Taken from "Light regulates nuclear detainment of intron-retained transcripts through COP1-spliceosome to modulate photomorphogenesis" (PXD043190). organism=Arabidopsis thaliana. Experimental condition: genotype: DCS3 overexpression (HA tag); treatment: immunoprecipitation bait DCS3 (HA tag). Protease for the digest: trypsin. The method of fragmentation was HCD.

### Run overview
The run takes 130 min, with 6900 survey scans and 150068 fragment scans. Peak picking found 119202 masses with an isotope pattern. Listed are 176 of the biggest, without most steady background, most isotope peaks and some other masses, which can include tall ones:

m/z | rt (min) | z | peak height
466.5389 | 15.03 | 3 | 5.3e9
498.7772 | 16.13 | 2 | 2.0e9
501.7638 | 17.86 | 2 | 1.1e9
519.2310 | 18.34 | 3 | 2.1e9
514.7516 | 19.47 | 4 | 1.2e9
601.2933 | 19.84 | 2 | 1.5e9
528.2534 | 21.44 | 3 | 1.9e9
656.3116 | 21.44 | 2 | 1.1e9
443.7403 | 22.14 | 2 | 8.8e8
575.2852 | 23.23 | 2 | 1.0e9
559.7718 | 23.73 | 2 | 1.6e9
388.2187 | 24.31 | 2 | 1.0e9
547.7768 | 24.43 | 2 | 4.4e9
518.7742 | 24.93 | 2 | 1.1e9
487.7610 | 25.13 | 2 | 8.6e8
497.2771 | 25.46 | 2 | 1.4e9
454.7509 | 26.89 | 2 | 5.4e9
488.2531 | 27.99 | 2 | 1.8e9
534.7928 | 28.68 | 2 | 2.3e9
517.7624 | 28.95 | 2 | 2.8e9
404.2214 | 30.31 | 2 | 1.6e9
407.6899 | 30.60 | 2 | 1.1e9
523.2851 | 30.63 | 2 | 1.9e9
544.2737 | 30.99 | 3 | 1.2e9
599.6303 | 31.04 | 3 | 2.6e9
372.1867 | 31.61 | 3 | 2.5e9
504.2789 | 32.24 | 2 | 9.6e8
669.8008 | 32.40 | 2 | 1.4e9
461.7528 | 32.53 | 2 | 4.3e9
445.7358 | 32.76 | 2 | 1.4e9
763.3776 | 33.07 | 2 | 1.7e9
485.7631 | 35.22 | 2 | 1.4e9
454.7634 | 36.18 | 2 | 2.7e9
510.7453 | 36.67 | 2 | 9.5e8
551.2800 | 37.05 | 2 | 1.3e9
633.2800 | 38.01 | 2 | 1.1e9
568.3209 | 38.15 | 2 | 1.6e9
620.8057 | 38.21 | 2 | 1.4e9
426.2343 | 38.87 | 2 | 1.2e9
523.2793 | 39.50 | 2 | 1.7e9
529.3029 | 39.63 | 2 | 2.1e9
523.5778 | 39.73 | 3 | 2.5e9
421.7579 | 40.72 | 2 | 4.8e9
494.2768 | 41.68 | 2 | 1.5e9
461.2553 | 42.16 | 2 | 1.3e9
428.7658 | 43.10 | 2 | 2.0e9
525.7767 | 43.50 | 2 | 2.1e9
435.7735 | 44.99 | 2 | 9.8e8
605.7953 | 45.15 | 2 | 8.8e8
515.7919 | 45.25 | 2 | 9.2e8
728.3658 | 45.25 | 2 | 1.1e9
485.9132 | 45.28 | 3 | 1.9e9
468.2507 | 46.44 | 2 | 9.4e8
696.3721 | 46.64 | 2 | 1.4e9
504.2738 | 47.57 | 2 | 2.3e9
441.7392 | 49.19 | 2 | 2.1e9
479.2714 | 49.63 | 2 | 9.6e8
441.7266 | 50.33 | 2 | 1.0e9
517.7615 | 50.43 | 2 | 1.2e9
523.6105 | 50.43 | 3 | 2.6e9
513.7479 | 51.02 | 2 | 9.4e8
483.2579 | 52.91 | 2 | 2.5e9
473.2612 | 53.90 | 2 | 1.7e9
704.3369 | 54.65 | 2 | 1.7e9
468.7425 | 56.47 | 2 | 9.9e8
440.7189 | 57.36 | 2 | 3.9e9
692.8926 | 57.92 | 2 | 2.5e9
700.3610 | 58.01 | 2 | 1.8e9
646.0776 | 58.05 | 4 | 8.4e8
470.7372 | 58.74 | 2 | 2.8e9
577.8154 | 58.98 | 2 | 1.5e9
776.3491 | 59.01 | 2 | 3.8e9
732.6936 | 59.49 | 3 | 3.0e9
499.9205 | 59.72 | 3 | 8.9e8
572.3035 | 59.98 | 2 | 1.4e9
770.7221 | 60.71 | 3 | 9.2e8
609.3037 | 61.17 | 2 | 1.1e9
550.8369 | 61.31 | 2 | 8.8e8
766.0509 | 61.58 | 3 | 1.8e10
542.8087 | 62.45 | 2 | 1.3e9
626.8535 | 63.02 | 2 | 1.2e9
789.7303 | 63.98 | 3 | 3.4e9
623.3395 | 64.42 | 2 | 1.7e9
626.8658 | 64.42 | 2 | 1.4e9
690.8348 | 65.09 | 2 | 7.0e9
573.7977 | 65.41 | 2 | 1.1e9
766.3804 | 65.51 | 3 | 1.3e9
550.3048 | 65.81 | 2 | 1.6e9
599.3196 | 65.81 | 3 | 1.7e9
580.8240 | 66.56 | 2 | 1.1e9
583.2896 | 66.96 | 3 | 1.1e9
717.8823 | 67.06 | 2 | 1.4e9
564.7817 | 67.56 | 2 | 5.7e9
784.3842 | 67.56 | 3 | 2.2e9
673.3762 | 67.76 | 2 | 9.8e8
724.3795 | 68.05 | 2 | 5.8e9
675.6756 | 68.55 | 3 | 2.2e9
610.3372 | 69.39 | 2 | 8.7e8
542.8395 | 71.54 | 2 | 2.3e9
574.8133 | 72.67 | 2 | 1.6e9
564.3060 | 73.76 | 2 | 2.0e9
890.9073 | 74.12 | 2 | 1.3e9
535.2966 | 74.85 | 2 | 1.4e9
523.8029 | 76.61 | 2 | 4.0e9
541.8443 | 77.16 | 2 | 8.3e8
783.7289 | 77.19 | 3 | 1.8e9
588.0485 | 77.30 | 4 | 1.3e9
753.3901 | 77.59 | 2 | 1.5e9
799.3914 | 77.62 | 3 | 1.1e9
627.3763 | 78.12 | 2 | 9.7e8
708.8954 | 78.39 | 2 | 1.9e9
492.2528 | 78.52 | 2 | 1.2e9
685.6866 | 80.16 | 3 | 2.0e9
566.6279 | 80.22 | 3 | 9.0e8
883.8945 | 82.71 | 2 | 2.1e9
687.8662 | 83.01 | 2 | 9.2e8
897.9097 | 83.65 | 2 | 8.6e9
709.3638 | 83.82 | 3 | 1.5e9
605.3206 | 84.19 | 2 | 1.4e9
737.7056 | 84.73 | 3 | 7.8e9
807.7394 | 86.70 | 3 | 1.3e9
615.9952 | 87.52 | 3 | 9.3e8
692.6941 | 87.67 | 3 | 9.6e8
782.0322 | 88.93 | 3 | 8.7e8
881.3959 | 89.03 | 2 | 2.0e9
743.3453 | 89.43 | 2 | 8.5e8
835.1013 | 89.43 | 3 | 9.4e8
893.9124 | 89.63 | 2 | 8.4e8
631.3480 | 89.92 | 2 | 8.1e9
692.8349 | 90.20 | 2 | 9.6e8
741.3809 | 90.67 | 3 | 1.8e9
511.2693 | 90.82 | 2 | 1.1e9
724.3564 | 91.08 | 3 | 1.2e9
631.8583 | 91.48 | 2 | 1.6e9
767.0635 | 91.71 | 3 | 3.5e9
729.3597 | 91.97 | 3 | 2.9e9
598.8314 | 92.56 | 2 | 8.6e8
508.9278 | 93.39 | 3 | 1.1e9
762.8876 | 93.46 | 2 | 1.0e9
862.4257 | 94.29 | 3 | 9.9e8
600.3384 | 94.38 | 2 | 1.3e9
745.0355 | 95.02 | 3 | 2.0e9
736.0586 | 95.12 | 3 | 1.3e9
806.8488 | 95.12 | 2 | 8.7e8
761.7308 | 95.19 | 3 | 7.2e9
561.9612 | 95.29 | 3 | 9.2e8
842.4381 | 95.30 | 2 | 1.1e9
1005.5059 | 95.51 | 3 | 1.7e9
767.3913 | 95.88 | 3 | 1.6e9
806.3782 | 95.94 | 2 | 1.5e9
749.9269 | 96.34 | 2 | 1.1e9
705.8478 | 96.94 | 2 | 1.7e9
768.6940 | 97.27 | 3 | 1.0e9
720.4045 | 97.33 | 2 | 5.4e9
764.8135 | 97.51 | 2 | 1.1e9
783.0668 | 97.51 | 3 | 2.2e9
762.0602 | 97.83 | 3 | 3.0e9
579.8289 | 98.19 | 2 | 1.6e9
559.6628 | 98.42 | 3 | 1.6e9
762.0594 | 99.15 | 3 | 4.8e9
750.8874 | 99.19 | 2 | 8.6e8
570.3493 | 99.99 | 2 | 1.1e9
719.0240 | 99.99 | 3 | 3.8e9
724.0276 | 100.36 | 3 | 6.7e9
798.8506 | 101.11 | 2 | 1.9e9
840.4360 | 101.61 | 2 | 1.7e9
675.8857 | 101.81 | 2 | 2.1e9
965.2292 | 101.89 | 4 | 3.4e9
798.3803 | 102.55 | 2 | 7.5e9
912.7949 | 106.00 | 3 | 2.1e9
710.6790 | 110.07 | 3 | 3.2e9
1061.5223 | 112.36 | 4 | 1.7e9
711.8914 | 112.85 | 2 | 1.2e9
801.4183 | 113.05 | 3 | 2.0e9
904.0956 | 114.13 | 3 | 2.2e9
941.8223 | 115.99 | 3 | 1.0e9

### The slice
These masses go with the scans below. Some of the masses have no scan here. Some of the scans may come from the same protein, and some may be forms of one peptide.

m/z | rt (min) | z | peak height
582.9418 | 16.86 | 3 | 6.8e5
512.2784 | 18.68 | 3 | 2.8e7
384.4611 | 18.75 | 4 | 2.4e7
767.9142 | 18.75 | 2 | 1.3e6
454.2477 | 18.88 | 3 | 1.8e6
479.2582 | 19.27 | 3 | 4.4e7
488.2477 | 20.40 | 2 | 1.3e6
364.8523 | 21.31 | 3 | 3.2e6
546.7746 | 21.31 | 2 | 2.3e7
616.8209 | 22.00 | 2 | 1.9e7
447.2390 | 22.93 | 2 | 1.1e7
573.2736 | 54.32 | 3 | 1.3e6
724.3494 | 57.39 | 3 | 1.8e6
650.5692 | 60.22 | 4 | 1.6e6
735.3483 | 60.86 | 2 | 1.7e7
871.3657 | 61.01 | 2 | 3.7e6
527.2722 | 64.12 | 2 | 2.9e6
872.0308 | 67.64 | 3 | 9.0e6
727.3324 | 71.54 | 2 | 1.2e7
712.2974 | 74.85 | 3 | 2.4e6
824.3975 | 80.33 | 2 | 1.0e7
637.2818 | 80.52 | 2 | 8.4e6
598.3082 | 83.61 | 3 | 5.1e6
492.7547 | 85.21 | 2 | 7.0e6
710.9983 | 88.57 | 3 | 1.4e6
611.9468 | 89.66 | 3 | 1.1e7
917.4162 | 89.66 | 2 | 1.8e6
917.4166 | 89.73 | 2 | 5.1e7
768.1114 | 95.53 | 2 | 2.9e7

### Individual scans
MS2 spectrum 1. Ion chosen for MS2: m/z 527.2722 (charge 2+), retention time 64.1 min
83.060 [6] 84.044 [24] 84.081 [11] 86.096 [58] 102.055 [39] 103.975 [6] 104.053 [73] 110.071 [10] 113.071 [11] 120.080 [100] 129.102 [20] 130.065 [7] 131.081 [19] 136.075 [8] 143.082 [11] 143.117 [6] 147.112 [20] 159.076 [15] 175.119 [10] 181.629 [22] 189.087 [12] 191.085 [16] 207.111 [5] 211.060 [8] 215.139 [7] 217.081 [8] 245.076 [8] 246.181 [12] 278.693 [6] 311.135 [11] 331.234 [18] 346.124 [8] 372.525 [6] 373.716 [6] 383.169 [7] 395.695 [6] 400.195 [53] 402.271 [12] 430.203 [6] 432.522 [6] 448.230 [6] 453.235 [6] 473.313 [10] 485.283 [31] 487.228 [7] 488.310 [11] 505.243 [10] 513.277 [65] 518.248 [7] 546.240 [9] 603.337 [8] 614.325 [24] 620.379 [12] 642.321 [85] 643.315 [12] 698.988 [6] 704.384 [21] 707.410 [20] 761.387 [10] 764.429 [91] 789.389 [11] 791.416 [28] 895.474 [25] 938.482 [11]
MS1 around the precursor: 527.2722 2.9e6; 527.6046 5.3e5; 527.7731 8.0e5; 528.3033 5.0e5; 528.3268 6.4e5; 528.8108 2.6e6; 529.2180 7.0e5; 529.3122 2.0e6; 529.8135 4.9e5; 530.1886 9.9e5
Candidates, best first:
  ASMGSFAAALK [confident, 99%]
Source protein: Probable methyltransferase PMT1 (At3g23300, Q8H118) (or a close relative)
Ion assignments: y1 (147.11), y3 (331.23), y4 (402.27), y5 (473.31), y6 (620.38), y7 (707.41), y8 (764.43), y9 (895.47), b2 (159.08), y1-H2O (129.10), y8-H2O^2+ (373.72), a2 (131.08), immonium K-NH3 (84.08), immonium L/I (86.10), immonium M (104.05), immonium F (120.08)

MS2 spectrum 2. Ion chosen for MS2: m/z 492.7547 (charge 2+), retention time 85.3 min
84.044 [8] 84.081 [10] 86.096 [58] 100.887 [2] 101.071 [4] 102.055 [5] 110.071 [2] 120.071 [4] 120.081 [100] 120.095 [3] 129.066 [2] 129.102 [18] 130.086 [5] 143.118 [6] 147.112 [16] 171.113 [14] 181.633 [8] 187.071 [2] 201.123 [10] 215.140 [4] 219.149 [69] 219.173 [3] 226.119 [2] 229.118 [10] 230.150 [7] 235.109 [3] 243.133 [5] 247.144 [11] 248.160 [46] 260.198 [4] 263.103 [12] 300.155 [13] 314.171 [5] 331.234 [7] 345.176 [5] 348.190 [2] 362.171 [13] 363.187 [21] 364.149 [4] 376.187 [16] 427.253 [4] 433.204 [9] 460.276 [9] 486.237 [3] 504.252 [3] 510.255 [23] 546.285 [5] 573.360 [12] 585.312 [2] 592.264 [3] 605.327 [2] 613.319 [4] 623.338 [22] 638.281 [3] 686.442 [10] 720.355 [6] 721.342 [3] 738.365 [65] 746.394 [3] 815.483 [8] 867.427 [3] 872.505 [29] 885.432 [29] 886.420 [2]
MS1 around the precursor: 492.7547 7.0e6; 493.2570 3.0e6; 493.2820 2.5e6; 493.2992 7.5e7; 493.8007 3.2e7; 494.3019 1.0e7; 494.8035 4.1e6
Candidates, best first:
  VFDLFDTK [confident, 99%]
Source protein: hypothetical protein (AT9943_LOCUS15778, A0A7G2EYI2) (or a close relative)
Ion assignments: y1 (147.11), y2 (248.16), y3 (363.19), y4 (510.26), y5 (623.34), y6 (738.37), y7 (885.43), b2 (247.14), b3 (362.17), y1-H2O (129.10), y1-NH3 (130.09), y2-H2O (230.15), y3-H2O (345.18), y5-H2O (605.33), y6-H2O (720.36), y6-NH3 (721.34), y7-H2O (867.43), a2 (219.15), internal DL-CO (201.12), internal DL (229.12), internal FD-CO (235.11), internal FD (263.10), internal FDT (364.15), internal FDL (376.19), immonium K-NH3 (84.08), immonium L/I (86.10), immonium F (120.08)

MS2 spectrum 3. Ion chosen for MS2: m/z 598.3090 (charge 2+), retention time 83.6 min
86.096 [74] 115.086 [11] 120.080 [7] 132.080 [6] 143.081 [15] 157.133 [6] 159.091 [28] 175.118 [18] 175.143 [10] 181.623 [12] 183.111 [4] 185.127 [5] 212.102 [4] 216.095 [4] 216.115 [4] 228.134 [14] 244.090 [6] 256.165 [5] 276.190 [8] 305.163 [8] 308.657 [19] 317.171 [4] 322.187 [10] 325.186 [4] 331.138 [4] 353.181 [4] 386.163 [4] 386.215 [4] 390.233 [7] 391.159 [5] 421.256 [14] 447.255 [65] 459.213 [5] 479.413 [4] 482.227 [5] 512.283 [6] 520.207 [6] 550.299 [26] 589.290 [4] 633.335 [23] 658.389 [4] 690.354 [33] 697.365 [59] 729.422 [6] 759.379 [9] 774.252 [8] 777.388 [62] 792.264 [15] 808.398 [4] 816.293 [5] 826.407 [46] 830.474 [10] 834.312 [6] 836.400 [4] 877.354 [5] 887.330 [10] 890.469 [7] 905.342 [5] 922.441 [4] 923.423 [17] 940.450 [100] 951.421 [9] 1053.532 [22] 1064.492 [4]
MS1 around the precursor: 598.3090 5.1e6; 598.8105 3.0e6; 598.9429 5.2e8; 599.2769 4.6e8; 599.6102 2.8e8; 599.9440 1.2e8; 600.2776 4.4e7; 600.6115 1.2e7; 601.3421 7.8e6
Candidates, best first:
  AAINEFEVFR [confident, 99%]
Source protein: GTP-binding protein OBGC, chloroplastic (OBGL, Q8L7L0)
Ion assignments: y1 (175.12), y2 (322.19), y3 (421.26), y4 (550.30), y5 (697.37), y6 (826.41), y7 (940.45), y8 (1053.53), b2 (143.08), b3 (256.17), y2-NH3 (305.16), y6-H2O (808.40), y7-H2O (922.44), y7-NH3 (923.42), b4-NH3 (353.18), b5-NH3 (482.23), a2 (115.09), internal AI-CO (157.13), internal AI (185.13), internal NE-CO (216.10), internal IN (228.13), internal NE (244.09), internal NEF (391.16), internal NEFE (520.21), immonium L/I (86.10), immonium F (120.08)

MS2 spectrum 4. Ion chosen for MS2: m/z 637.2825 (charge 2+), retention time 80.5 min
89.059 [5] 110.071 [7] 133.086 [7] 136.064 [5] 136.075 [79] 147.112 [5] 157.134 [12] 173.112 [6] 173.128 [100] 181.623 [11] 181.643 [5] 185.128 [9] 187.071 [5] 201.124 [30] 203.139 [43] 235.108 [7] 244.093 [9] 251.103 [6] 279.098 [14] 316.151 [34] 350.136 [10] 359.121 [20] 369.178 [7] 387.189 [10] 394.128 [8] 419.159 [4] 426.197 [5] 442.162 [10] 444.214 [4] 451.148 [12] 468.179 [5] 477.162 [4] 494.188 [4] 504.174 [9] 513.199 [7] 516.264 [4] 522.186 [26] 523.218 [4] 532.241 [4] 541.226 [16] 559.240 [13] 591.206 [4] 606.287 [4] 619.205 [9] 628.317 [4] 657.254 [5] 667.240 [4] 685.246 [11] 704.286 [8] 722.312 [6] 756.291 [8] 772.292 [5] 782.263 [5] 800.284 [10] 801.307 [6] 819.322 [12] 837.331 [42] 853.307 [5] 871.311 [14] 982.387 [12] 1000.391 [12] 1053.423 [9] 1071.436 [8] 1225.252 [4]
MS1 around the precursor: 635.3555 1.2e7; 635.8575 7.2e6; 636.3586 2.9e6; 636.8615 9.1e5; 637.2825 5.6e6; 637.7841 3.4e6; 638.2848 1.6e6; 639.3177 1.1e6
Candidates, best first:
  SIDAGDYDYAIA [confident, 99%]
Source protein: Geranylgeranyl diphosphate reductase, chloroplastic (CHLP, Q9CA67)
Ion assignments: y2 (203.14), b2 (201.12), b3 (316.15), b4 (387.19), b5 (444.21), b6 (559.24), b7 (722.31), b8 (837.33), b9 (1000.39), b10 (1071.44), y2-H2O (185.13), b4-H2O (369.18), b5-H2O (426.20), b6-H2O (541.23), b7-H2O (704.29), b8-H2O (819.32), b9-H2O (982.39), b10-H2O (1053.42), a2 (173.13), internal DA (187.07), internal YA (235.11), internal DAG (244.09), internal DY-CO (251.10), internal DY (279.10), internal DYA (350.14), internal DAGD (359.12), internal DYD (394.13), internal YDY (442.16), internal GDYD (451.15), internal YDYA (513.20), immonium Y (136.08)

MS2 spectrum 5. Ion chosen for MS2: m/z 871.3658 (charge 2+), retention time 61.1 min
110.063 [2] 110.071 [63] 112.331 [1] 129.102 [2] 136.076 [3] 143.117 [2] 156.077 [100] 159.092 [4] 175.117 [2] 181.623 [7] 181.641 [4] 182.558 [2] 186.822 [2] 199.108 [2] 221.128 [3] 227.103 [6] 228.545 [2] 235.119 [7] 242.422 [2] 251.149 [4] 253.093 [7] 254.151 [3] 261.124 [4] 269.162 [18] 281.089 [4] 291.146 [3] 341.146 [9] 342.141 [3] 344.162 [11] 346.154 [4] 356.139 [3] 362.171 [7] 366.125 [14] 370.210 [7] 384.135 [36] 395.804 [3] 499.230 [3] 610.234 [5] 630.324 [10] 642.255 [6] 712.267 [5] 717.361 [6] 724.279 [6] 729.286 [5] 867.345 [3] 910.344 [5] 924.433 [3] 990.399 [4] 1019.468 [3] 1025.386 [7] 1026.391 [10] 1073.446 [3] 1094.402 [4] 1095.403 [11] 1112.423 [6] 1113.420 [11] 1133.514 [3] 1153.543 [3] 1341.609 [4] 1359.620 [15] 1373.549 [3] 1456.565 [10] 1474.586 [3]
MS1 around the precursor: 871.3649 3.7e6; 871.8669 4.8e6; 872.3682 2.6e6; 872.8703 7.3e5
Candidates, best first:
  MDHPENWDSPYTLH [confident, 99%]
Source protein: Geranylgeranyl diphosphate reductase, chloroplastic (CHLP, Q9CA67)
Ion assignments: y1 (156.08), y2 (269.16), y3 (370.21), y5 (630.32), y6 (717.36), b3 (384.14), b5 (610.23), b6 (724.28), b7 (910.34), b8 (1025.39), b9 (1112.42), y2-H2O (251.15), b3-H2O (366.13), b9-H2O (1094.40), b9-NH3 (1095.40), b12-NH3 (1456.57), a3 (356.14), internal PE-CO (199.11), internal PE (227.10), internal HP (235.12), internal DH (253.09), internal PY (261.12), internal PEN (341.15), internal PYT-H2O (344.16), internal PYT (362.17), internal PENWD (642.26), internal PENWDS (729.29), immonium H (110.07), immonium Y (136.08), immonium W (159.09)

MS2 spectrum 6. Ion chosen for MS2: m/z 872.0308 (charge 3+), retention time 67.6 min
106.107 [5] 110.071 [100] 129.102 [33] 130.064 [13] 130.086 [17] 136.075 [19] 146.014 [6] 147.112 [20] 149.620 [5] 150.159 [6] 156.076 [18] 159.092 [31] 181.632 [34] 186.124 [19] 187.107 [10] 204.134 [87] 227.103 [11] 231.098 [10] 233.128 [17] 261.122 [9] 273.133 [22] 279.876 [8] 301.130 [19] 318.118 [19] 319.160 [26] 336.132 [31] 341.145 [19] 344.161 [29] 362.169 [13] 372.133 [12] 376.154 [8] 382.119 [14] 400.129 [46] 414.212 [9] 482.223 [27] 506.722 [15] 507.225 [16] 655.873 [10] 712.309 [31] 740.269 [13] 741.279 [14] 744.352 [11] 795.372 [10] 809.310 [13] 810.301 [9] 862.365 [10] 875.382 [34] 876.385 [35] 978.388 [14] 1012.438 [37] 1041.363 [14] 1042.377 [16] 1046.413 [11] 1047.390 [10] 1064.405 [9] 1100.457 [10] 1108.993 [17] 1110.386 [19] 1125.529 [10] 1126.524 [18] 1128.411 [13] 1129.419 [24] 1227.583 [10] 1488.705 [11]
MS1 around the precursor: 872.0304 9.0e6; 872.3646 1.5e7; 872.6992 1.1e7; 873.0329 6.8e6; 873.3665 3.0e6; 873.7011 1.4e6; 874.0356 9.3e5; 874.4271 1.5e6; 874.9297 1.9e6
Candidates, best first:
  M[+15.9949]DHPENWDSPYTLHYTEYDGK [confident, 99%]
Source protein: Geranylgeranyl diphosphate reductase, chloroplastic (CHLP, Q9CA67)
Ion assignments: y1 (147.11), y2 (204.13), y3 (319.16), y4 (482.22), y6 (712.31), y7 (875.38), y8 (1012.44), y8^2+ (506.72), y9 (1125.53), b3 (400.13), b6 (740.27), b8 (1041.36), b9 (1128.41), y1-H2O (129.10), y1-NH3 (130.09), y2-H2O (186.12), y2-NH3 (187.11), b3-CH4SO (336.13), b3-H2O (382.12), b9-CH4SO (1064.41), b9-H2O (1110.39), a3 (372.13), internal PE (227.10), internal TE (231.10), internal PY-CO (233.13), internal PY (261.12), internal NW-CO (273.13), internal NW (301.13), internal PEN (341.15), internal PYT-H2O (344.16), internal PYT (362.17), internal LHY (414.21), immonium H (110.07), immonium Y (136.08), immonium W (159.09), y8^2+ M+1 (507.23), y7 M+1 (876.39)

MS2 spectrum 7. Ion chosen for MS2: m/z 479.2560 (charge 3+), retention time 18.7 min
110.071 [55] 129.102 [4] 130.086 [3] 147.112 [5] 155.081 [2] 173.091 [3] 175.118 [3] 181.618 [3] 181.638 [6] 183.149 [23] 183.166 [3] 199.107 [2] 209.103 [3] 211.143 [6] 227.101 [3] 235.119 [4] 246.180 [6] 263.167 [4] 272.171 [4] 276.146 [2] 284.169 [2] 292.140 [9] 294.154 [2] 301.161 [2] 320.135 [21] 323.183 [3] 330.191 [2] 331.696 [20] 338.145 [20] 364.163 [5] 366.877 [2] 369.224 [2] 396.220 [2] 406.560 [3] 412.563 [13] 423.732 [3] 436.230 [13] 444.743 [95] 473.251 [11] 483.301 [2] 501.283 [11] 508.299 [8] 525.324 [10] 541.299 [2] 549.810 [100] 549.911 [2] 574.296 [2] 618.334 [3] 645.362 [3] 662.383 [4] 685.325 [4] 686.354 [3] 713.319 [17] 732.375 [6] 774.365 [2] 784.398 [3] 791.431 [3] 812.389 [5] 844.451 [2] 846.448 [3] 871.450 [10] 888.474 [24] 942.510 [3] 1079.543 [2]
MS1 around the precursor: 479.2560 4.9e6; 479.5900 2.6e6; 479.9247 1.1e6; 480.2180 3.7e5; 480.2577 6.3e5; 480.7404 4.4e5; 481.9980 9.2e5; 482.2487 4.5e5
Candidates, best first:
  EAHPIPEHPRPR [confident, 99%]
Source protein: Geranylgeranyl diphosphate reductase, chloroplastic (CHLP, Q9CA67)
Ion assignments: y1 (175.12), y2 (272.17), y4 (525.32), y4^2+ (263.17), y5 (662.38), y5^2+ (331.70), y6 (791.43), y6^2+ (396.22), y7 (888.47), y7^2+ (444.74), y8^2+ (501.28), y9^2+ (549.81), y9^3+ (366.88), y10^2+ (618.33), y10^3+ (412.56), b3 (338.15), y4-NH3 (508.30), y5-NH3 (645.36), y5-NH3^2+ (323.18), y7-NH3 (871.45), y7-NH3^2+ (436.23), y9-NH3^2+ (541.30), b3-H2O (320.14), a2 (173.09), precursor-H2O^3+ (473.25), internal PI-CO (183.15), internal PE-CO (199.11), internal AH (209.10), internal PI (211.14), internal PE (227.10), internal HP (235.12), internal PEH (364.16), internal PIPEH (574.30), immonium H (110.07)

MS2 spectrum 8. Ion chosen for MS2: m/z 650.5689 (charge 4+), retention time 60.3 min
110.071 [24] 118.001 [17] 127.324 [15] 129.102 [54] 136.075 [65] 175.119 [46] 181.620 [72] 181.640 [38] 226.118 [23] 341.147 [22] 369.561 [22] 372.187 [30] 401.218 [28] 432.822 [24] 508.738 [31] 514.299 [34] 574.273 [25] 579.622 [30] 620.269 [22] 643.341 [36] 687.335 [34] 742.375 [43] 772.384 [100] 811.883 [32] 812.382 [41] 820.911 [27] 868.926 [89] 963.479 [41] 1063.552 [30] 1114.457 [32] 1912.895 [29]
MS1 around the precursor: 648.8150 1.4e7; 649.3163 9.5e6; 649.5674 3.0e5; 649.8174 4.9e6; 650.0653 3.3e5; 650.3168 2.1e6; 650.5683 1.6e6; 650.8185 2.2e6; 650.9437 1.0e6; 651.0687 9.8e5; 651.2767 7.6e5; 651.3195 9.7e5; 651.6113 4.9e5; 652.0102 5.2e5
Candidates, best first:
  YNHPTHLPQDVAYYKEELPER [fairly confident, 90%]
Source protein: Zinc finger CCCH domain-containing protein 3 (At1g04990, Q94AD9)
Ion assignments: y1 (175.12), y3 (401.22), y4 (514.30), y5 (643.34), y6 (772.38), y8 (1063.55), y14^2+ (868.93), y14^3+ (579.62), b12^2+ (687.34), y13-NH3^2+ (811.88), internal PQ (226.12), internal PQD (341.15), immonium H (110.07), immonium Y (136.08), y13-NH3^2+ M+1 (812.38)

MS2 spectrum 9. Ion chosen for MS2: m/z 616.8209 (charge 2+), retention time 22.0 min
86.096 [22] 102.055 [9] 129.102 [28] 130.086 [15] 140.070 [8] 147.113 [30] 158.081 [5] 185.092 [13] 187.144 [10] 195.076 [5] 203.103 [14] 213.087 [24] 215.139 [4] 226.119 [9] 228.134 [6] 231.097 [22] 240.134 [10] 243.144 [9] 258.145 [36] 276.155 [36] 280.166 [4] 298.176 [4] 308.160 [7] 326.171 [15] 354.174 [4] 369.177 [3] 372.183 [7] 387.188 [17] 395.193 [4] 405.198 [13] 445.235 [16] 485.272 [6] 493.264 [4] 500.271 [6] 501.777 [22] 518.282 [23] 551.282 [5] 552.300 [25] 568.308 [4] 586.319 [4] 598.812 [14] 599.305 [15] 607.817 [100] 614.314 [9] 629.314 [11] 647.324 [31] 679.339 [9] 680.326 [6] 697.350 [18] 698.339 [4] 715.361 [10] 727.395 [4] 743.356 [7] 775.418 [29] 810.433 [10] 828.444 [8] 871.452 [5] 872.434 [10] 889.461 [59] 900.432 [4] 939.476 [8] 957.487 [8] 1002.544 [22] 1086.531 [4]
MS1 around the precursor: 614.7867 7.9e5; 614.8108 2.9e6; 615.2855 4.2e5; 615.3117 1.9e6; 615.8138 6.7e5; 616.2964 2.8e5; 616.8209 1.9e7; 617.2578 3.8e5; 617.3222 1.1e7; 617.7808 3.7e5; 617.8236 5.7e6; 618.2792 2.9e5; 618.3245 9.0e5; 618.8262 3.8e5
Candidates, best first:
  ETINKEIEEK [confident, 99%]
Source protein: Plasma membrane-associated cation-binding protein 1 (PCAP1, Q96262)
Ion assignments: y1 (147.11), y2 (276.16), y3 (405.20), y4 (518.28), y5 (647.32), y6 (775.42), y7 (889.46), y7^2+ (445.24), y8 (1002.54), y8^2+ (501.78), y9^2+ (552.30), b2 (231.10), b5 (586.32), b6 (715.36), b7 (828.44), b8 (957.49), b9 (1086.53), y1-H2O (129.10), y1-NH3 (130.09), y2-H2O (258.15), y3-H2O (387.19), y4-H2O (500.27), y5-H2O (629.31), y7-H2O (871.45), y7-NH3 (872.43), y8-NH3^2+ (493.26), b2-H2O (213.09), b3-H2O (326.17), b5-H2O (568.31), b6-H2O (697.35), b6-NH3 (698.34), b7-H2O (810.43), b8-H2O (939.48), a1 (102.06), a2 (203.10), precursor-H2O^2+ (607.82), internal TI-CO (187.14), internal TI (215.14), internal IN (228.13), internal NK (243.14), internal INKE (485.27), immonium L/I (86.10)

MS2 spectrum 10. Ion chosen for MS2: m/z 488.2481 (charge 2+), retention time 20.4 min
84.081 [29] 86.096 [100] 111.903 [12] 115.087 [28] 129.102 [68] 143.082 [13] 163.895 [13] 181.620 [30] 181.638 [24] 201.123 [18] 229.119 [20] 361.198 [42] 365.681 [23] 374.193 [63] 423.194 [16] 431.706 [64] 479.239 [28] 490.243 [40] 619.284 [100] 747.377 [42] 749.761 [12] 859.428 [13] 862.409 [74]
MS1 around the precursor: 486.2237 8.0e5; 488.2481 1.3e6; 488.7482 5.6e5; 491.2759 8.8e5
Candidates, best first:
  IDKEEWR [fairly confident, 90%]
Source protein: hypothetical protein (AT9943_LOCUS15778, A0A7G2EYI2) (or a close relative)
Ion assignments: y2 (361.20), y3 (490.24), y4 (619.28), y5 (747.38), y5^2+ (374.19), y6 (862.41), y6^2+ (431.71), b2 (229.12), y5-NH3^2+ (365.68), y6-NH3^2+ (423.19), a2 (201.12), precursor-H2O^2+ (479.24), immonium K-NH3 (84.08), immonium L/I (86.10)

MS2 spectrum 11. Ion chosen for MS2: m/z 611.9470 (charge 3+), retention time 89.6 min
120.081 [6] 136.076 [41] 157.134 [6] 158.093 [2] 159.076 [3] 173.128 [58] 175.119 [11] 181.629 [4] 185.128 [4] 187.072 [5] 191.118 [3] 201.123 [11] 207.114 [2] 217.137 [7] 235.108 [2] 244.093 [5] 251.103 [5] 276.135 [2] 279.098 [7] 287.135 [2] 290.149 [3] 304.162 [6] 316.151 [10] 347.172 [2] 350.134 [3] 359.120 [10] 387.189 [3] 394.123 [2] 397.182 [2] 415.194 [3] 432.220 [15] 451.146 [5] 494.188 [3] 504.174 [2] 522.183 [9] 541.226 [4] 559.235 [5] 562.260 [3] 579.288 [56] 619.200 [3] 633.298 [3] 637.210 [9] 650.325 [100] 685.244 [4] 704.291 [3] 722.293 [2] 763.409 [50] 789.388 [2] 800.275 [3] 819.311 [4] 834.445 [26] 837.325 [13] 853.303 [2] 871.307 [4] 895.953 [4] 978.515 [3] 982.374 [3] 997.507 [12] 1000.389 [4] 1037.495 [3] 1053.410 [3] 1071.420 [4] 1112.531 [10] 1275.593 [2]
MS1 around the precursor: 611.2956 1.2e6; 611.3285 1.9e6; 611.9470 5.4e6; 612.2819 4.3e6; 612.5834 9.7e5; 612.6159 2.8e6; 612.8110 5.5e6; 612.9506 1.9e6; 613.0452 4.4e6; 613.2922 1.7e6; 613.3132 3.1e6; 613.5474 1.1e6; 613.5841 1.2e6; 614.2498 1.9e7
Against scan 4, the neutral mass is about 560.27 Da heavier. Shared peaks include scan 4's b2, b3, b4, b6, b8, b9 and b10. Moved by the same mass: scan 4's y2 to 763.41 (y6 here).
Candidates, best first:
  SIDAGDYDYAIAFQER [confident, 99%]
Source protein: Geranylgeranyl diphosphate reductase, chloroplastic (CHLP, Q9CA67)
Ion assignments: y1 (175.12), y2 (304.16), y3 (432.22), y4 (579.29), y4^2+ (290.15), y5 (650.33), y6 (763.41), y7 (834.45), y8 (997.51), y9 (1112.53), y10 (1275.59), b2 (201.12), b3 (316.15), b4 (387.19), b6 (559.24), b7 (722.29), b8 (837.33), b9 (1000.39), b10 (1071.42), y1-NH3 (158.09), y2-NH3 (287.14), y3-NH3 (415.19), y4-NH3 (562.26), y5-NH3 (633.30), b6-H2O (541.23), b7-H2O (704.29), b8-H2O (819.31), b9-H2O (982.37), b10-H2O (1053.41), a2 (173.13), internal AI-CO (157.13), internal DA-CO (159.08), internal AI (185.13), internal DA (187.07), internal YA-CO (207.11), internal YA (235.11), internal DAG (244.09), internal DY-CO (251.10), internal FQ (276.14), internal DY (279.10), internal AFQ (347.17), internal DYA (350.13), internal DAGD (359.12), internal DYD (394.12), internal GDYD (451.15), immonium F (120.08), immonium Y (136.08)

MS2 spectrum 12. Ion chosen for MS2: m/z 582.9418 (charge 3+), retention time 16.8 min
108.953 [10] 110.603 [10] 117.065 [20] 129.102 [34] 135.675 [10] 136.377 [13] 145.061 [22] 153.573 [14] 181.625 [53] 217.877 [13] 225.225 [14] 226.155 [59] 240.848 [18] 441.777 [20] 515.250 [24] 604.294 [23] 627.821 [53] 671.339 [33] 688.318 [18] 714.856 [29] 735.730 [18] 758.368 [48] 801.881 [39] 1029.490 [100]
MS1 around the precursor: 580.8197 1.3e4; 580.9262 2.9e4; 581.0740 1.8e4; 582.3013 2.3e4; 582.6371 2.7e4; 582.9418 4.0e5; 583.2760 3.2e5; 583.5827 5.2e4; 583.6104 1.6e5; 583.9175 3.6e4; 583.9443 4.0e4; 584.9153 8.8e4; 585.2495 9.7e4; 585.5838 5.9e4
Candidates, best first:
  GSSSSSPKPDNVQEAEK [fairly confident, 90%]
Source protein: Peptide methionine sulfoxide reductase B1, chloroplastic (MSRB1, Q9C8M2)
Ion assignments: y5 (604.29), y9 (1029.49), y9^2+ (515.25), y11^2+ (627.82), y12^2+ (671.34), y13^2+ (714.86), y14^2+ (758.37), y15^2+ (801.88), b2 (145.06), y1-H2O (129.10), a2 (117.07), internal PK (226.16)

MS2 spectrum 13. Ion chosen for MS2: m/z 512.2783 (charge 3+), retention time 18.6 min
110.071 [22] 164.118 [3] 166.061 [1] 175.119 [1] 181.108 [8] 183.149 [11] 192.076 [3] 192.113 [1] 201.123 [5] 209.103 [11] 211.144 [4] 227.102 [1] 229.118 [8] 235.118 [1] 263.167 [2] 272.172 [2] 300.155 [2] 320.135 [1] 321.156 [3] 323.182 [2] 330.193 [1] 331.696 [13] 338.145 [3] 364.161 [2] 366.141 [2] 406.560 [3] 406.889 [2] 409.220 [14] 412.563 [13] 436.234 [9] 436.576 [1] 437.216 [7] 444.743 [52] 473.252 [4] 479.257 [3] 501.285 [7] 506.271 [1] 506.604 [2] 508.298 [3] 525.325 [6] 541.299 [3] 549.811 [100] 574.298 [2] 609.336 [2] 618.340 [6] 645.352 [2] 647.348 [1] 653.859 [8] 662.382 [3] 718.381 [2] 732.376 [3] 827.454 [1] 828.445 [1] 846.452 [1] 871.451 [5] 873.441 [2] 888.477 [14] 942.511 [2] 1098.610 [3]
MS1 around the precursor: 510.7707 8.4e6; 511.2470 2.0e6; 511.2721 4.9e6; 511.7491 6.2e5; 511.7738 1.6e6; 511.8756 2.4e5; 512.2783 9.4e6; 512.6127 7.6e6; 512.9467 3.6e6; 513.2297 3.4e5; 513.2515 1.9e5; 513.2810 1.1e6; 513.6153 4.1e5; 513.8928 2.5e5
Against scan 7, the neutral mass is about 99.07 Da heavier. Shared peaks include that scan's y5, y5^2+, y7, y7^2+, y8^2+, y9^2+, y10^2+ and y10^3+. Shifted by that mass: scan 7's b3 to 437.22 (b4 here).
Candidates, best first:
  VEAHPIPEHPRPR [confident, 99%]
Source protein: Geranylgeranyl diphosphate reductase, chloroplastic (CHLP, Q9CA67)
Ion assignments: y1 (175.12), y2 (272.17), y4 (525.33), y4^2+ (263.17), y5 (662.38), y5^2+ (331.70), y7 (888.48), y7^2+ (444.74), y8^2+ (501.29), y9 (1098.61), y9^2+ (549.81), y10^2+ (618.34), y10^3+ (412.56), y11^2+ (653.86), y12^2+ (718.38), y12^3+ (479.26), b2 (229.12), b3 (300.16), b4 (437.22), b6 (647.35), b8 (873.44), y4-NH3 (508.30), y5-NH3 (645.35), y5-NH3^2+ (323.18), y7-NH3 (871.45), y7-NH3^2+ (436.23), y9-NH3^2+ (541.30), y10-H2O^2+ (609.34), a2 (201.12), a4 (409.22), precursor-H2O^3+ (506.27), precursor-NH3^3+ (506.60), internal AH-CO (181.11), internal PI-CO (183.15), internal AH (209.10), internal PI (211.14), internal PE (227.10), internal HP (235.12), internal EAH-H2O (320.14), internal EAH (338.15), internal PEH (364.16), internal PIPEH (574.30), immonium H (110.07)

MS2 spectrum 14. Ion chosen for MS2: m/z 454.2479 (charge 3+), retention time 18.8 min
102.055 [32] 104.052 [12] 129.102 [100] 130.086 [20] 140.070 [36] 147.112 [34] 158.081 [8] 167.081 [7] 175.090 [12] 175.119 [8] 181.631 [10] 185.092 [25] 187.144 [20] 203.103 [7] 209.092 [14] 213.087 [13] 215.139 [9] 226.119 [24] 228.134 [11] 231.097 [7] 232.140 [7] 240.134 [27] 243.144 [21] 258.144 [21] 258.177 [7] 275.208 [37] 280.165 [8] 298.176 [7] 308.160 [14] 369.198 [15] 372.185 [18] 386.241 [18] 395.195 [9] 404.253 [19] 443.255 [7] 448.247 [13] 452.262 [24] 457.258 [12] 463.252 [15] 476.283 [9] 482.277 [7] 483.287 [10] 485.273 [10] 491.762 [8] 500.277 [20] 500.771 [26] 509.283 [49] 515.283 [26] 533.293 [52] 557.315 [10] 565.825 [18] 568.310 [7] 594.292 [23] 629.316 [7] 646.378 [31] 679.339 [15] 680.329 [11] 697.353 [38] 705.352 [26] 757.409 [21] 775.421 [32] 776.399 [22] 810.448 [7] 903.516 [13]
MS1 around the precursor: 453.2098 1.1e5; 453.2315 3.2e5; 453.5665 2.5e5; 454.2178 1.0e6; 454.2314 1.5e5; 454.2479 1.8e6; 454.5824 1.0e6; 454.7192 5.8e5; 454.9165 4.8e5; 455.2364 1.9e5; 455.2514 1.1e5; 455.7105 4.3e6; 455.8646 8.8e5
Against scan 9, the neutral mass is about 128.09 Da heavier. Recurring here: that scan's b2 and y1. Shifted by that mass: scan 9's y2 to 404.25 (y3 here), y3 to 533.29 (y4 here), y4 to 646.38 (y5 here), y5 to 775.42 (y6 here), y6 to 903.52 (y7 here).
Candidates, best first:
  ETINKEIEEKK [confident, 99%]
Source protein: Plasma membrane-associated cation-binding protein 1 (PCAP1, Q96262)
Ion assignments: y1 (147.11), y2 (275.21), y3 (404.25), y4 (533.29), y5 (646.38), y6 (775.42), y7 (903.52), y7^2+ (452.26), y8^2+ (509.28), y9^2+ (565.83), b2 (231.10), y1-H2O (129.10), y1-NH3 (130.09), y3-H2O (386.24), y4-H2O (515.28), y4-H2O^2+ (258.14), y6-H2O (757.41), y7-H2O^2+ (443.26), y8-H2O^2+ (500.28), y8-NH3^2+ (500.77), y9-NH3^2+ (557.32), b2-H2O (213.09), b5-H2O (568.31), b6-H2O (697.35), a1 (102.06), a2 (203.10), precursor-H2O^3+ (448.25), internal TI-CO (187.14), internal TI (215.14), internal IN (228.13), internal NK (243.14), internal NKE (372.19), internal INKE (485.27)

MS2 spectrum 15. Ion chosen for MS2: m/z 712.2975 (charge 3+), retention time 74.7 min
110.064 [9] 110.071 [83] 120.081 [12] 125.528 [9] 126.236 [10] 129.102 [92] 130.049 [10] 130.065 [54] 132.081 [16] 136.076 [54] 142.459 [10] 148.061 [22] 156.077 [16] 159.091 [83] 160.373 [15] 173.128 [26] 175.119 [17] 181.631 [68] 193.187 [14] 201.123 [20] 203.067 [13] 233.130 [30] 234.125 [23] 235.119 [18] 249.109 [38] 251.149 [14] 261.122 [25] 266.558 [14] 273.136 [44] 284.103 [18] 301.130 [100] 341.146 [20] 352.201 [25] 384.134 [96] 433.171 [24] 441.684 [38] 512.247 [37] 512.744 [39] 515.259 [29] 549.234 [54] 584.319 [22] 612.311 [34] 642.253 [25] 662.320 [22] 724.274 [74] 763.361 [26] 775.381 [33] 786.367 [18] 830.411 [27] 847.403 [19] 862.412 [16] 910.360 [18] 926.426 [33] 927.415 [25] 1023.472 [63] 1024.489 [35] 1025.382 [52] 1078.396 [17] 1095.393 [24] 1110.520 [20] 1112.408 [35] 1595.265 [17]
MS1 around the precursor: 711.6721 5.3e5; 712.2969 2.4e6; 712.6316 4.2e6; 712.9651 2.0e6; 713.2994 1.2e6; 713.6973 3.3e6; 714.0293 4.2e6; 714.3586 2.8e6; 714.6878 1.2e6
Relative to scan 5, the neutral mass is about 393.15 Da heavier. Recurring here: that scan's b3, b6, b7, b8 and b9. Moved by the same mass: scan 5's y1 to 549.23 (y4 here), y2 to 662.32 (y5 here), y3 to 763.36 (y6 here), y5 to 1023.47 (y8 here), y6 to 1110.52 (y9 here).
Candidates, best first:
  MDHPENWDSPYTLHYTE [confident, 99%]
Source protein: Geranylgeranyl diphosphate reductase, chloroplastic (CHLP, Q9CA67)
Ion assignments: y1 (148.06), y2 (249.11), y4 (549.23), y5 (662.32), y6 (763.36), y7 (926.43), y8 (1023.47), y8^2+ (512.25), y9 (1110.52), b3 (384.13), b6 (724.27), b7 (910.36), b8 (1025.38), b9 (1112.41), y1-H2O (130.05), b9-NH3 (1095.39), internal DS (203.07), internal PY-CO (233.13), internal HP (235.12), internal LH (251.15), internal PY (261.12), internal NW-CO (273.14), internal NW (301.13), internal PEN (341.15), internal TLH (352.20), internal YTLH (515.26), internal PENWD (642.25), internal PYTLHY (775.38), immonium H (110.07), immonium Y (136.08), immonium W (159.09), y8^2+ M+1 (512.74)

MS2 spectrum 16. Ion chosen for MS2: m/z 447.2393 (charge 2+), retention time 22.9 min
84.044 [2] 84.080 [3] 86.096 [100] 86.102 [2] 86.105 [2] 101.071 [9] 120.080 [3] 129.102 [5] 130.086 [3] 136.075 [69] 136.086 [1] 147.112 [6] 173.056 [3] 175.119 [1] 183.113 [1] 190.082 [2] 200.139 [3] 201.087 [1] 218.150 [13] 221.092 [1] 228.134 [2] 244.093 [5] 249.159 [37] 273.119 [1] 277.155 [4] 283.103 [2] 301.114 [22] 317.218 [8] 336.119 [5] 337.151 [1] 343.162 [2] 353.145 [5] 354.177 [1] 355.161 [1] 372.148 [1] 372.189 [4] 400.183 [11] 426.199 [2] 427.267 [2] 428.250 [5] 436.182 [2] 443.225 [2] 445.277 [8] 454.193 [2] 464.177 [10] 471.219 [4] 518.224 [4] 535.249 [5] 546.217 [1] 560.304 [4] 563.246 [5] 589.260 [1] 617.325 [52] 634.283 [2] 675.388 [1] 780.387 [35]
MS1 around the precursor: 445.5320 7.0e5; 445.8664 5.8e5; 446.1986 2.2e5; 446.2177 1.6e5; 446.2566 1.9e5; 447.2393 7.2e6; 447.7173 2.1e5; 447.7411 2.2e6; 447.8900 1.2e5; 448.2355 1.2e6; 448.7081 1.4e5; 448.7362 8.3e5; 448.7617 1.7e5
Candidates, best first:
  IYGDQVAK [confident, 99%]
Source protein: Large ribosomal subunit protein bL27c (RPL27, Q9FLN4)
Ion assignments: y1 (147.11), y2 (218.15), y3 (317.22), y4 (445.28), y5 (560.30), y6 (617.33), y7 (780.39), b2 (277.16), y1-H2O (129.10), y1-NH3 (130.09), y2-H2O (200.14), y4-H2O (427.27), y4-NH3 (428.25), a2 (249.16), internal GD (173.06), internal YG (221.09), internal QV (228.13), internal DQ (244.09), internal GDQ (301.11), internal YGD (336.12), internal DQV (343.16), internal GDQV (400.18), internal YGDQ (464.18), immonium Q-NH3 (84.04), immonium K-NH3 (84.08), immonium L/I (86.10), immonium Q (101.07), immonium Y (136.08)

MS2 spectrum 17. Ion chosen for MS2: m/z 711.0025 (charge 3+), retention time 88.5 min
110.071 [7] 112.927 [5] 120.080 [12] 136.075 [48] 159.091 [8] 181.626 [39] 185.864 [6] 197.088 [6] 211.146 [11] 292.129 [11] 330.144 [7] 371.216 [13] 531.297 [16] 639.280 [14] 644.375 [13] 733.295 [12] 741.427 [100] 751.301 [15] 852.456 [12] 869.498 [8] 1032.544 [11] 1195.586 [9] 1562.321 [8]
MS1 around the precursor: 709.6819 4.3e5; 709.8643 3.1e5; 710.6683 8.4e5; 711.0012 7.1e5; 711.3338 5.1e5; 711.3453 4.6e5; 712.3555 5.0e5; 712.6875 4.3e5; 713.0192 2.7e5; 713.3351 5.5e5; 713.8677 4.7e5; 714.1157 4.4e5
Candidates, best first:
  FDSGTGWPSYYQPIGNNVK isolated at M+1 [fairly confident, 90%]
Source protein: Peptide methionine sulfoxide reductase B1, chloroplastic (MSRB1, Q9C8M2)
Ion assignments: y5 (531.30), y6 (644.38), y7 (741.43), y7^2+ (371.22), y8 (869.50), y9 (1032.54), b7 (751.30), y8-NH3 (852.46), b7-H2O (733.30), internal PI (211.15), internal YQ (292.13), internal PSYYQ (639.28), immonium F (120.08), immonium Y (136.08), immonium W (159.09)

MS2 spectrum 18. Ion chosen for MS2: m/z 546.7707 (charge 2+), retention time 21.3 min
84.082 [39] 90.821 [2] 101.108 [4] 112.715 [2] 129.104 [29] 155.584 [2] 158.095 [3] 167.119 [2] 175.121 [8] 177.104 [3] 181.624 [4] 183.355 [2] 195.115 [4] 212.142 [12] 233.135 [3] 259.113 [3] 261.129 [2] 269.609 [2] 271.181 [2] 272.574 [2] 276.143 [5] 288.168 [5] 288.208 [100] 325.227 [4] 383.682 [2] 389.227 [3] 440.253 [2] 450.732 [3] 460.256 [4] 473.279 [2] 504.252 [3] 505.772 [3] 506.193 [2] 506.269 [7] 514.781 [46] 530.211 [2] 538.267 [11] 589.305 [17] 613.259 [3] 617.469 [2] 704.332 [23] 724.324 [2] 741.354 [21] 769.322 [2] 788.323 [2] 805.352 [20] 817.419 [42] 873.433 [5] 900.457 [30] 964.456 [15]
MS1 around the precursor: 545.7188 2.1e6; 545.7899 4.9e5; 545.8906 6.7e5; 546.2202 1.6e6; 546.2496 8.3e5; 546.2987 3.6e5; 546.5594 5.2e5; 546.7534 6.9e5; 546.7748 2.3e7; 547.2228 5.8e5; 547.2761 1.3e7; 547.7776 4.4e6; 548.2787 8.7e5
Candidates, best first:
  KM[+15.9949]IDEGDLR [confident, 99%]
Source protein: Geranylgeranyl diphosphate reductase, chloroplastic (CHLP, Q9CA67)
Ion assignments: y1 (175.12), y2 (288.21), y4 (460.26), y5 (589.31), y6 (704.33), y7 (817.42), y8 (964.46), b2 (276.14), b3 (389.23), b4 (504.25), b7 (805.35), y1-NH3 (158.10), y2-NH3 (271.18), y8-CH4SO (900.46), b2-CH4SO (212.14), b2-NH3 (259.11), b3-CH4SO (325.23), b7-CH4SO (741.35), b7-NH3 (788.32), a1 (101.11), precursor-CH4SO^2+ (514.78), precursor-NH3^2+ (538.27), internal M[+15.9949]I-CO (233.14), internal M[+15.9949]I (261.13), immonium K-NH3 (84.08)

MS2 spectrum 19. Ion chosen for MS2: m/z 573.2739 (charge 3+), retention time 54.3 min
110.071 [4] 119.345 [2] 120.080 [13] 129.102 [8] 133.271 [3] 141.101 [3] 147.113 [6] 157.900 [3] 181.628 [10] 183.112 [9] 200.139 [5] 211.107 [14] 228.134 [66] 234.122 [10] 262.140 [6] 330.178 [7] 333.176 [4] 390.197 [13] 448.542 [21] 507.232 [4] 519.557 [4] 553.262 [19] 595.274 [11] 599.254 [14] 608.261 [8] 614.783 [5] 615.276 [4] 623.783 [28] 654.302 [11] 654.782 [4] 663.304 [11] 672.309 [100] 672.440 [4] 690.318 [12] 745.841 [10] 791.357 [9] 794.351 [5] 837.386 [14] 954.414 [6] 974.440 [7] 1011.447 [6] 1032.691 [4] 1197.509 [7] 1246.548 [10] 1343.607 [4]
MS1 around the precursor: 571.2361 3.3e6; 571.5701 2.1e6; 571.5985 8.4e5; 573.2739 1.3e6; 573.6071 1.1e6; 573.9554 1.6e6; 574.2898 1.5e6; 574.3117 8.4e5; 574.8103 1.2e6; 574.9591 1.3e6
Candidates, best first:
  INFPGGGTHFHYGADK [confident, 99%]
Source protein: Probable methyltransferase PMT1 (At3g23300, Q8H118) (or a close relative)
Ion assignments: y1 (147.11), y2 (262.14), y3 (333.18), y4 (390.20), y5 (553.26), y6 (690.32), y7 (837.39), y8 (974.44), y11^2+ (595.27), y12 (1246.55), y12^2+ (623.78), y13 (1343.61), y13^2+ (672.31), y13^3+ (448.54), y14^2+ (745.84), b2 (228.13), y1-H2O (129.10), y12-H2O^2+ (614.78), y13-H2O^2+ (663.30), y15-NH3^2+ (794.35), b2-NH3 (211.11), a2 (200.14), internal PGGGTH (507.23), immonium H (110.07), immonium F (120.08)

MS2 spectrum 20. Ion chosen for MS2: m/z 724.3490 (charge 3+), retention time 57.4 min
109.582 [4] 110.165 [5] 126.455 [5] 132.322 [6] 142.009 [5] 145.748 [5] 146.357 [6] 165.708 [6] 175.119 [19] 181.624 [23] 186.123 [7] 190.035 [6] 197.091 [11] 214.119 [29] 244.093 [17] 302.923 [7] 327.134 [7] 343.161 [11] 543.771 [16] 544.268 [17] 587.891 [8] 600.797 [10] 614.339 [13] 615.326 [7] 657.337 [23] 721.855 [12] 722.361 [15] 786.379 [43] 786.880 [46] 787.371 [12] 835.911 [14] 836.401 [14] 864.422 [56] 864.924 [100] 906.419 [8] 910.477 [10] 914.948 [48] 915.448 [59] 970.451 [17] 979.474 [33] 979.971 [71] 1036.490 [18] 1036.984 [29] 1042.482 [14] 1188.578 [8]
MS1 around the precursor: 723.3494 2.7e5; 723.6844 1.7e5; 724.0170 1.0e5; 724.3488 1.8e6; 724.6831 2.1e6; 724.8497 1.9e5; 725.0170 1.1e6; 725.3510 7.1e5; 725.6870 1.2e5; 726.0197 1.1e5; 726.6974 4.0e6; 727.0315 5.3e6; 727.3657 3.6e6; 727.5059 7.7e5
Candidates, best first:
  VNETGVEELNPYPDRPGER [confident, 99%]
Source protein: Zinc finger CCCH domain-containing protein 3 (At1g04990, Q94AD9)
Ion assignments: y1 (175.12), y5 (614.34), y9^2+ (543.77), y10^2+ (600.80), y11^2+ (657.34), y12^2+ (721.86), y13^2+ (786.38), y14^2+ (835.91), y15^2+ (864.42), y16^2+ (914.95), y17^2+ (979.47), y18^2+ (1036.49), b2 (214.12), b3 (343.16), b2-NH3 (197.09), a2 (186.12), internal NE (244.09), y9^2+ M+1 (544.27), y12^2+ M+1 (722.36), y13^2+ M+1 (786.88), y15^2+ M+1 (864.92), y16^2+ M+1 (915.45), y17^2+ M+1 (979.97), y18^2+ M+1 (1036.98)

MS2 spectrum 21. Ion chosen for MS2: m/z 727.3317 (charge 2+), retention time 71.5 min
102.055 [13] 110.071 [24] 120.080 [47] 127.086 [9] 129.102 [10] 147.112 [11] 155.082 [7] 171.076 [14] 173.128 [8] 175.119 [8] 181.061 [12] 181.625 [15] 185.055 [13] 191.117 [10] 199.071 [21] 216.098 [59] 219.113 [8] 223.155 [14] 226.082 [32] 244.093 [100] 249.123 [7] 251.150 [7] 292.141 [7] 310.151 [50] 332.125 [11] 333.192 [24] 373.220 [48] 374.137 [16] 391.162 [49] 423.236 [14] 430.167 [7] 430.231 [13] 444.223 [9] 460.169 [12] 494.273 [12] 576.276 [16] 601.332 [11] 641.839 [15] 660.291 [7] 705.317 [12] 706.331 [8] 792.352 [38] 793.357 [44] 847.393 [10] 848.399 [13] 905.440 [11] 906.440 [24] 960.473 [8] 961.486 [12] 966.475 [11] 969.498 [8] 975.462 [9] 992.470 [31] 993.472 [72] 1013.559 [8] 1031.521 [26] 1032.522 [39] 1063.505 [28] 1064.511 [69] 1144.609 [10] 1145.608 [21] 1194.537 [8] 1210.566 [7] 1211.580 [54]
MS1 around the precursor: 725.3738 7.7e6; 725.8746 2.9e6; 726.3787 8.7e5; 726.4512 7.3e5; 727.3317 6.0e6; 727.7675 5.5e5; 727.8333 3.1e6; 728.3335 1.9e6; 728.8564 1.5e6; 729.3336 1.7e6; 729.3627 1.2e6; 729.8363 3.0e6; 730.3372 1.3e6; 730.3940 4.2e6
Candidates, best first:
  NEFASLSENEWK [confident, 99%]
Source protein: Peptide methionine sulfoxide reductase B1, chloroplastic (MSRB1, Q9C8M2)
Ion assignments: y1 (147.11), y2 (333.19), y4 (576.28), y5 (705.32), y6 (792.35), y7 (905.44), y8 (992.47), y9 (1063.51), y10 (1210.57), b2 (244.09), b3 (391.16), y1-H2O (129.10), y3-H2O (444.22), b2-H2O (226.08), b3-NH3 (374.14), a2 (216.10), internal SENE (460.17), immonium E (102.06), immonium F (120.08)

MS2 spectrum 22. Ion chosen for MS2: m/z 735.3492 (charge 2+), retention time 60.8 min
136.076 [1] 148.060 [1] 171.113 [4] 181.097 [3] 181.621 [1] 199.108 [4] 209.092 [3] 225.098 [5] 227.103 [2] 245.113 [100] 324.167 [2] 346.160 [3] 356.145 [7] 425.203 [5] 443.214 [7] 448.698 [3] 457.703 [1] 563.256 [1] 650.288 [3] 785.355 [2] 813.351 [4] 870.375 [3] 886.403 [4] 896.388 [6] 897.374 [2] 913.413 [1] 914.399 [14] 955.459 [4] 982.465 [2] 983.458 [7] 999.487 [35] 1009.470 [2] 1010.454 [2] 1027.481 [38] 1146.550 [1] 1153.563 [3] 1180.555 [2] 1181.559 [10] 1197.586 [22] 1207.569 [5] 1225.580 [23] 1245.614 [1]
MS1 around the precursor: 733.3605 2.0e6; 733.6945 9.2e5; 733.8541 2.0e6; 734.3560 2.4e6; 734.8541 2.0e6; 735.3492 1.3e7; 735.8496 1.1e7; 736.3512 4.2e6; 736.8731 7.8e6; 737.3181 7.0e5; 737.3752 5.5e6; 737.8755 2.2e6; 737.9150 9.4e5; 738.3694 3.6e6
Candidates, best first:
  RENYSYTLPTPE [confident, 99%]
Source protein: Large ribosomal subunit protein bL27c (RPL27, Q9FLN4)
Ion assignments: y1 (148.06), y2 (245.11), y3 (346.16), y4 (443.21), b4 (563.26), b5 (650.29), b6 (813.35), b7 (914.40), b7^2+ (457.70), b8 (1027.48), b10 (1225.58), y2-H2O (227.10), y4-H2O (425.20), b7-H2O (896.39), b7-NH3 (897.37), b7-H2O^2+ (448.70), b8-H2O (1009.47), b8-NH3 (1010.45), b10-H2O (1207.57), a6 (785.36), a7 (886.40), a8 (999.49), a10 (1197.59), internal PT-CO (171.11), internal PT-H2O (181.10), internal PT (199.11), immonium Y (136.08)

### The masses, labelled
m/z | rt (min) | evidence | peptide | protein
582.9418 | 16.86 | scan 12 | GSSSSSPKPDNVQEAEK | MSRB1
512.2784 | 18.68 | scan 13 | VEAHPIPEHPRPR | CHLP
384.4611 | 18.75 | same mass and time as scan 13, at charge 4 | VEAHPIPEHPRPR | CHLP
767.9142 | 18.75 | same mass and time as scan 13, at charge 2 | VEAHPIPEHPRPR | CHLP
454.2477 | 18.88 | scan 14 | ETINKEIEEKK | PCAP1
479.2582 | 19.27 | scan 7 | EAHPIPEHPRPR | CHLP
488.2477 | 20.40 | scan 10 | IDKEEWR | hypothetical protein (A0A7G2EYI2) (or a close relative)
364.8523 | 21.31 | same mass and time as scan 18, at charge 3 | KM[+15.9949]IDEGDLR | CHLP
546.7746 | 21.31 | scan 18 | KM[+15.9949]IDEGDLR | CHLP
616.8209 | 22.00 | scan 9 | ETINKEIEEK | PCAP1
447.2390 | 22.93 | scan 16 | IYGDQVAK | RPL27
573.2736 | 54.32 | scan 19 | INFPGGGTHFHYGADK | At3g23300 (or a close relative)
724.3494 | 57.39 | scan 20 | VNETGVEELNPYPDRPGER | At1g04990
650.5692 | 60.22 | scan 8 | YNHPTHLPQDVAYYKEELPER | At1g04990
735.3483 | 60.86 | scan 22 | RENYSYTLPTPE | RPL27
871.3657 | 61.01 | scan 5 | MDHPENWDSPYTLH | CHLP
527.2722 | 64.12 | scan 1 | ASMGSFAAALK | At3g23300 (or a close relative)
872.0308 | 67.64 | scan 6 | M[+15.9949]DHPENWDSPYTLHYTEYDGK | CHLP
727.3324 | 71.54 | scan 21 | NEFASLSENEWK | MSRB1
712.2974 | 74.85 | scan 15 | MDHPENWDSPYTLHYTE | CHLP
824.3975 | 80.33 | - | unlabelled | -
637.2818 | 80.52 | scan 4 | SIDAGDYDYAIA | CHLP
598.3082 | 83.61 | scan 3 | AAINEFEVFR | OBGL
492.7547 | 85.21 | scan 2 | VFDLFDTK | hypothetical protein (A0A7G2EYI2) (or a close relative)
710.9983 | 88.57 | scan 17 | FDSGTGWPSYYQPIGNNVK isolated at M+1 | MSRB1
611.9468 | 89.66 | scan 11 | SIDAGDYDYAIAFQER | CHLP
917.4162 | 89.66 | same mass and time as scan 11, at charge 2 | SIDAGDYDYAIAFQER | CHLP
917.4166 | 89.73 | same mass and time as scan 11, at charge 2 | SIDAGDYDYAIAFQER | CHLP
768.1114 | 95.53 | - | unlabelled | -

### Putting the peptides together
- Scans 1 and 19: 2 peptides of Probable methyltransferase PMT1 (At3g23300, Q8H118). These scans cover residues 174-189 and 463-473 of its 611 residues. Each could also come from a close relative.
- Scans 2 and 10: 2 peptides of hypothetical protein (AT9943_LOCUS15778, A0A7G2EYI2). These scans cover residues 72-79 and 165-171 of its 2121 residues. Each could also come from a close relative.
- Scans 4, 5, 6, 7, 11, 13, 15 and 18: 8 peptides of Geranylgeranyl diphosphate reductase, chloroplastic (CHLP, Q9CA67). These scans cover residues 173-193, 221-236, 310-322 and 369-377 of its 467 residues.
- Scans 8 and 20: 2 peptides of Zinc finger CCCH domain-containing protein 3 (At1g04990, Q94AD9). These scans cover residues 33-51 and 70-90 of its 404 residues.
- Scans 9 and 14: 2 peptides of Plasma membrane-associated cation-binding protein 1 (PCAP1, Q96262). These scans cover residues 38-48 of its 225 residues.
- Scans 12, 17 and 21: 3 peptides of Peptide methionine sulfoxide reductase B1, chloroplastic (MSRB1, Q9C8M2). These scans cover residues 51-79 and 128-146 of its 202 residues.
- Scans 16 and 22: 2 peptides of Large ribosomal subunit protein bL27c (RPL27, Q9FLN4). These scans cover residues 82-89 and 170-181 of its 198 residues.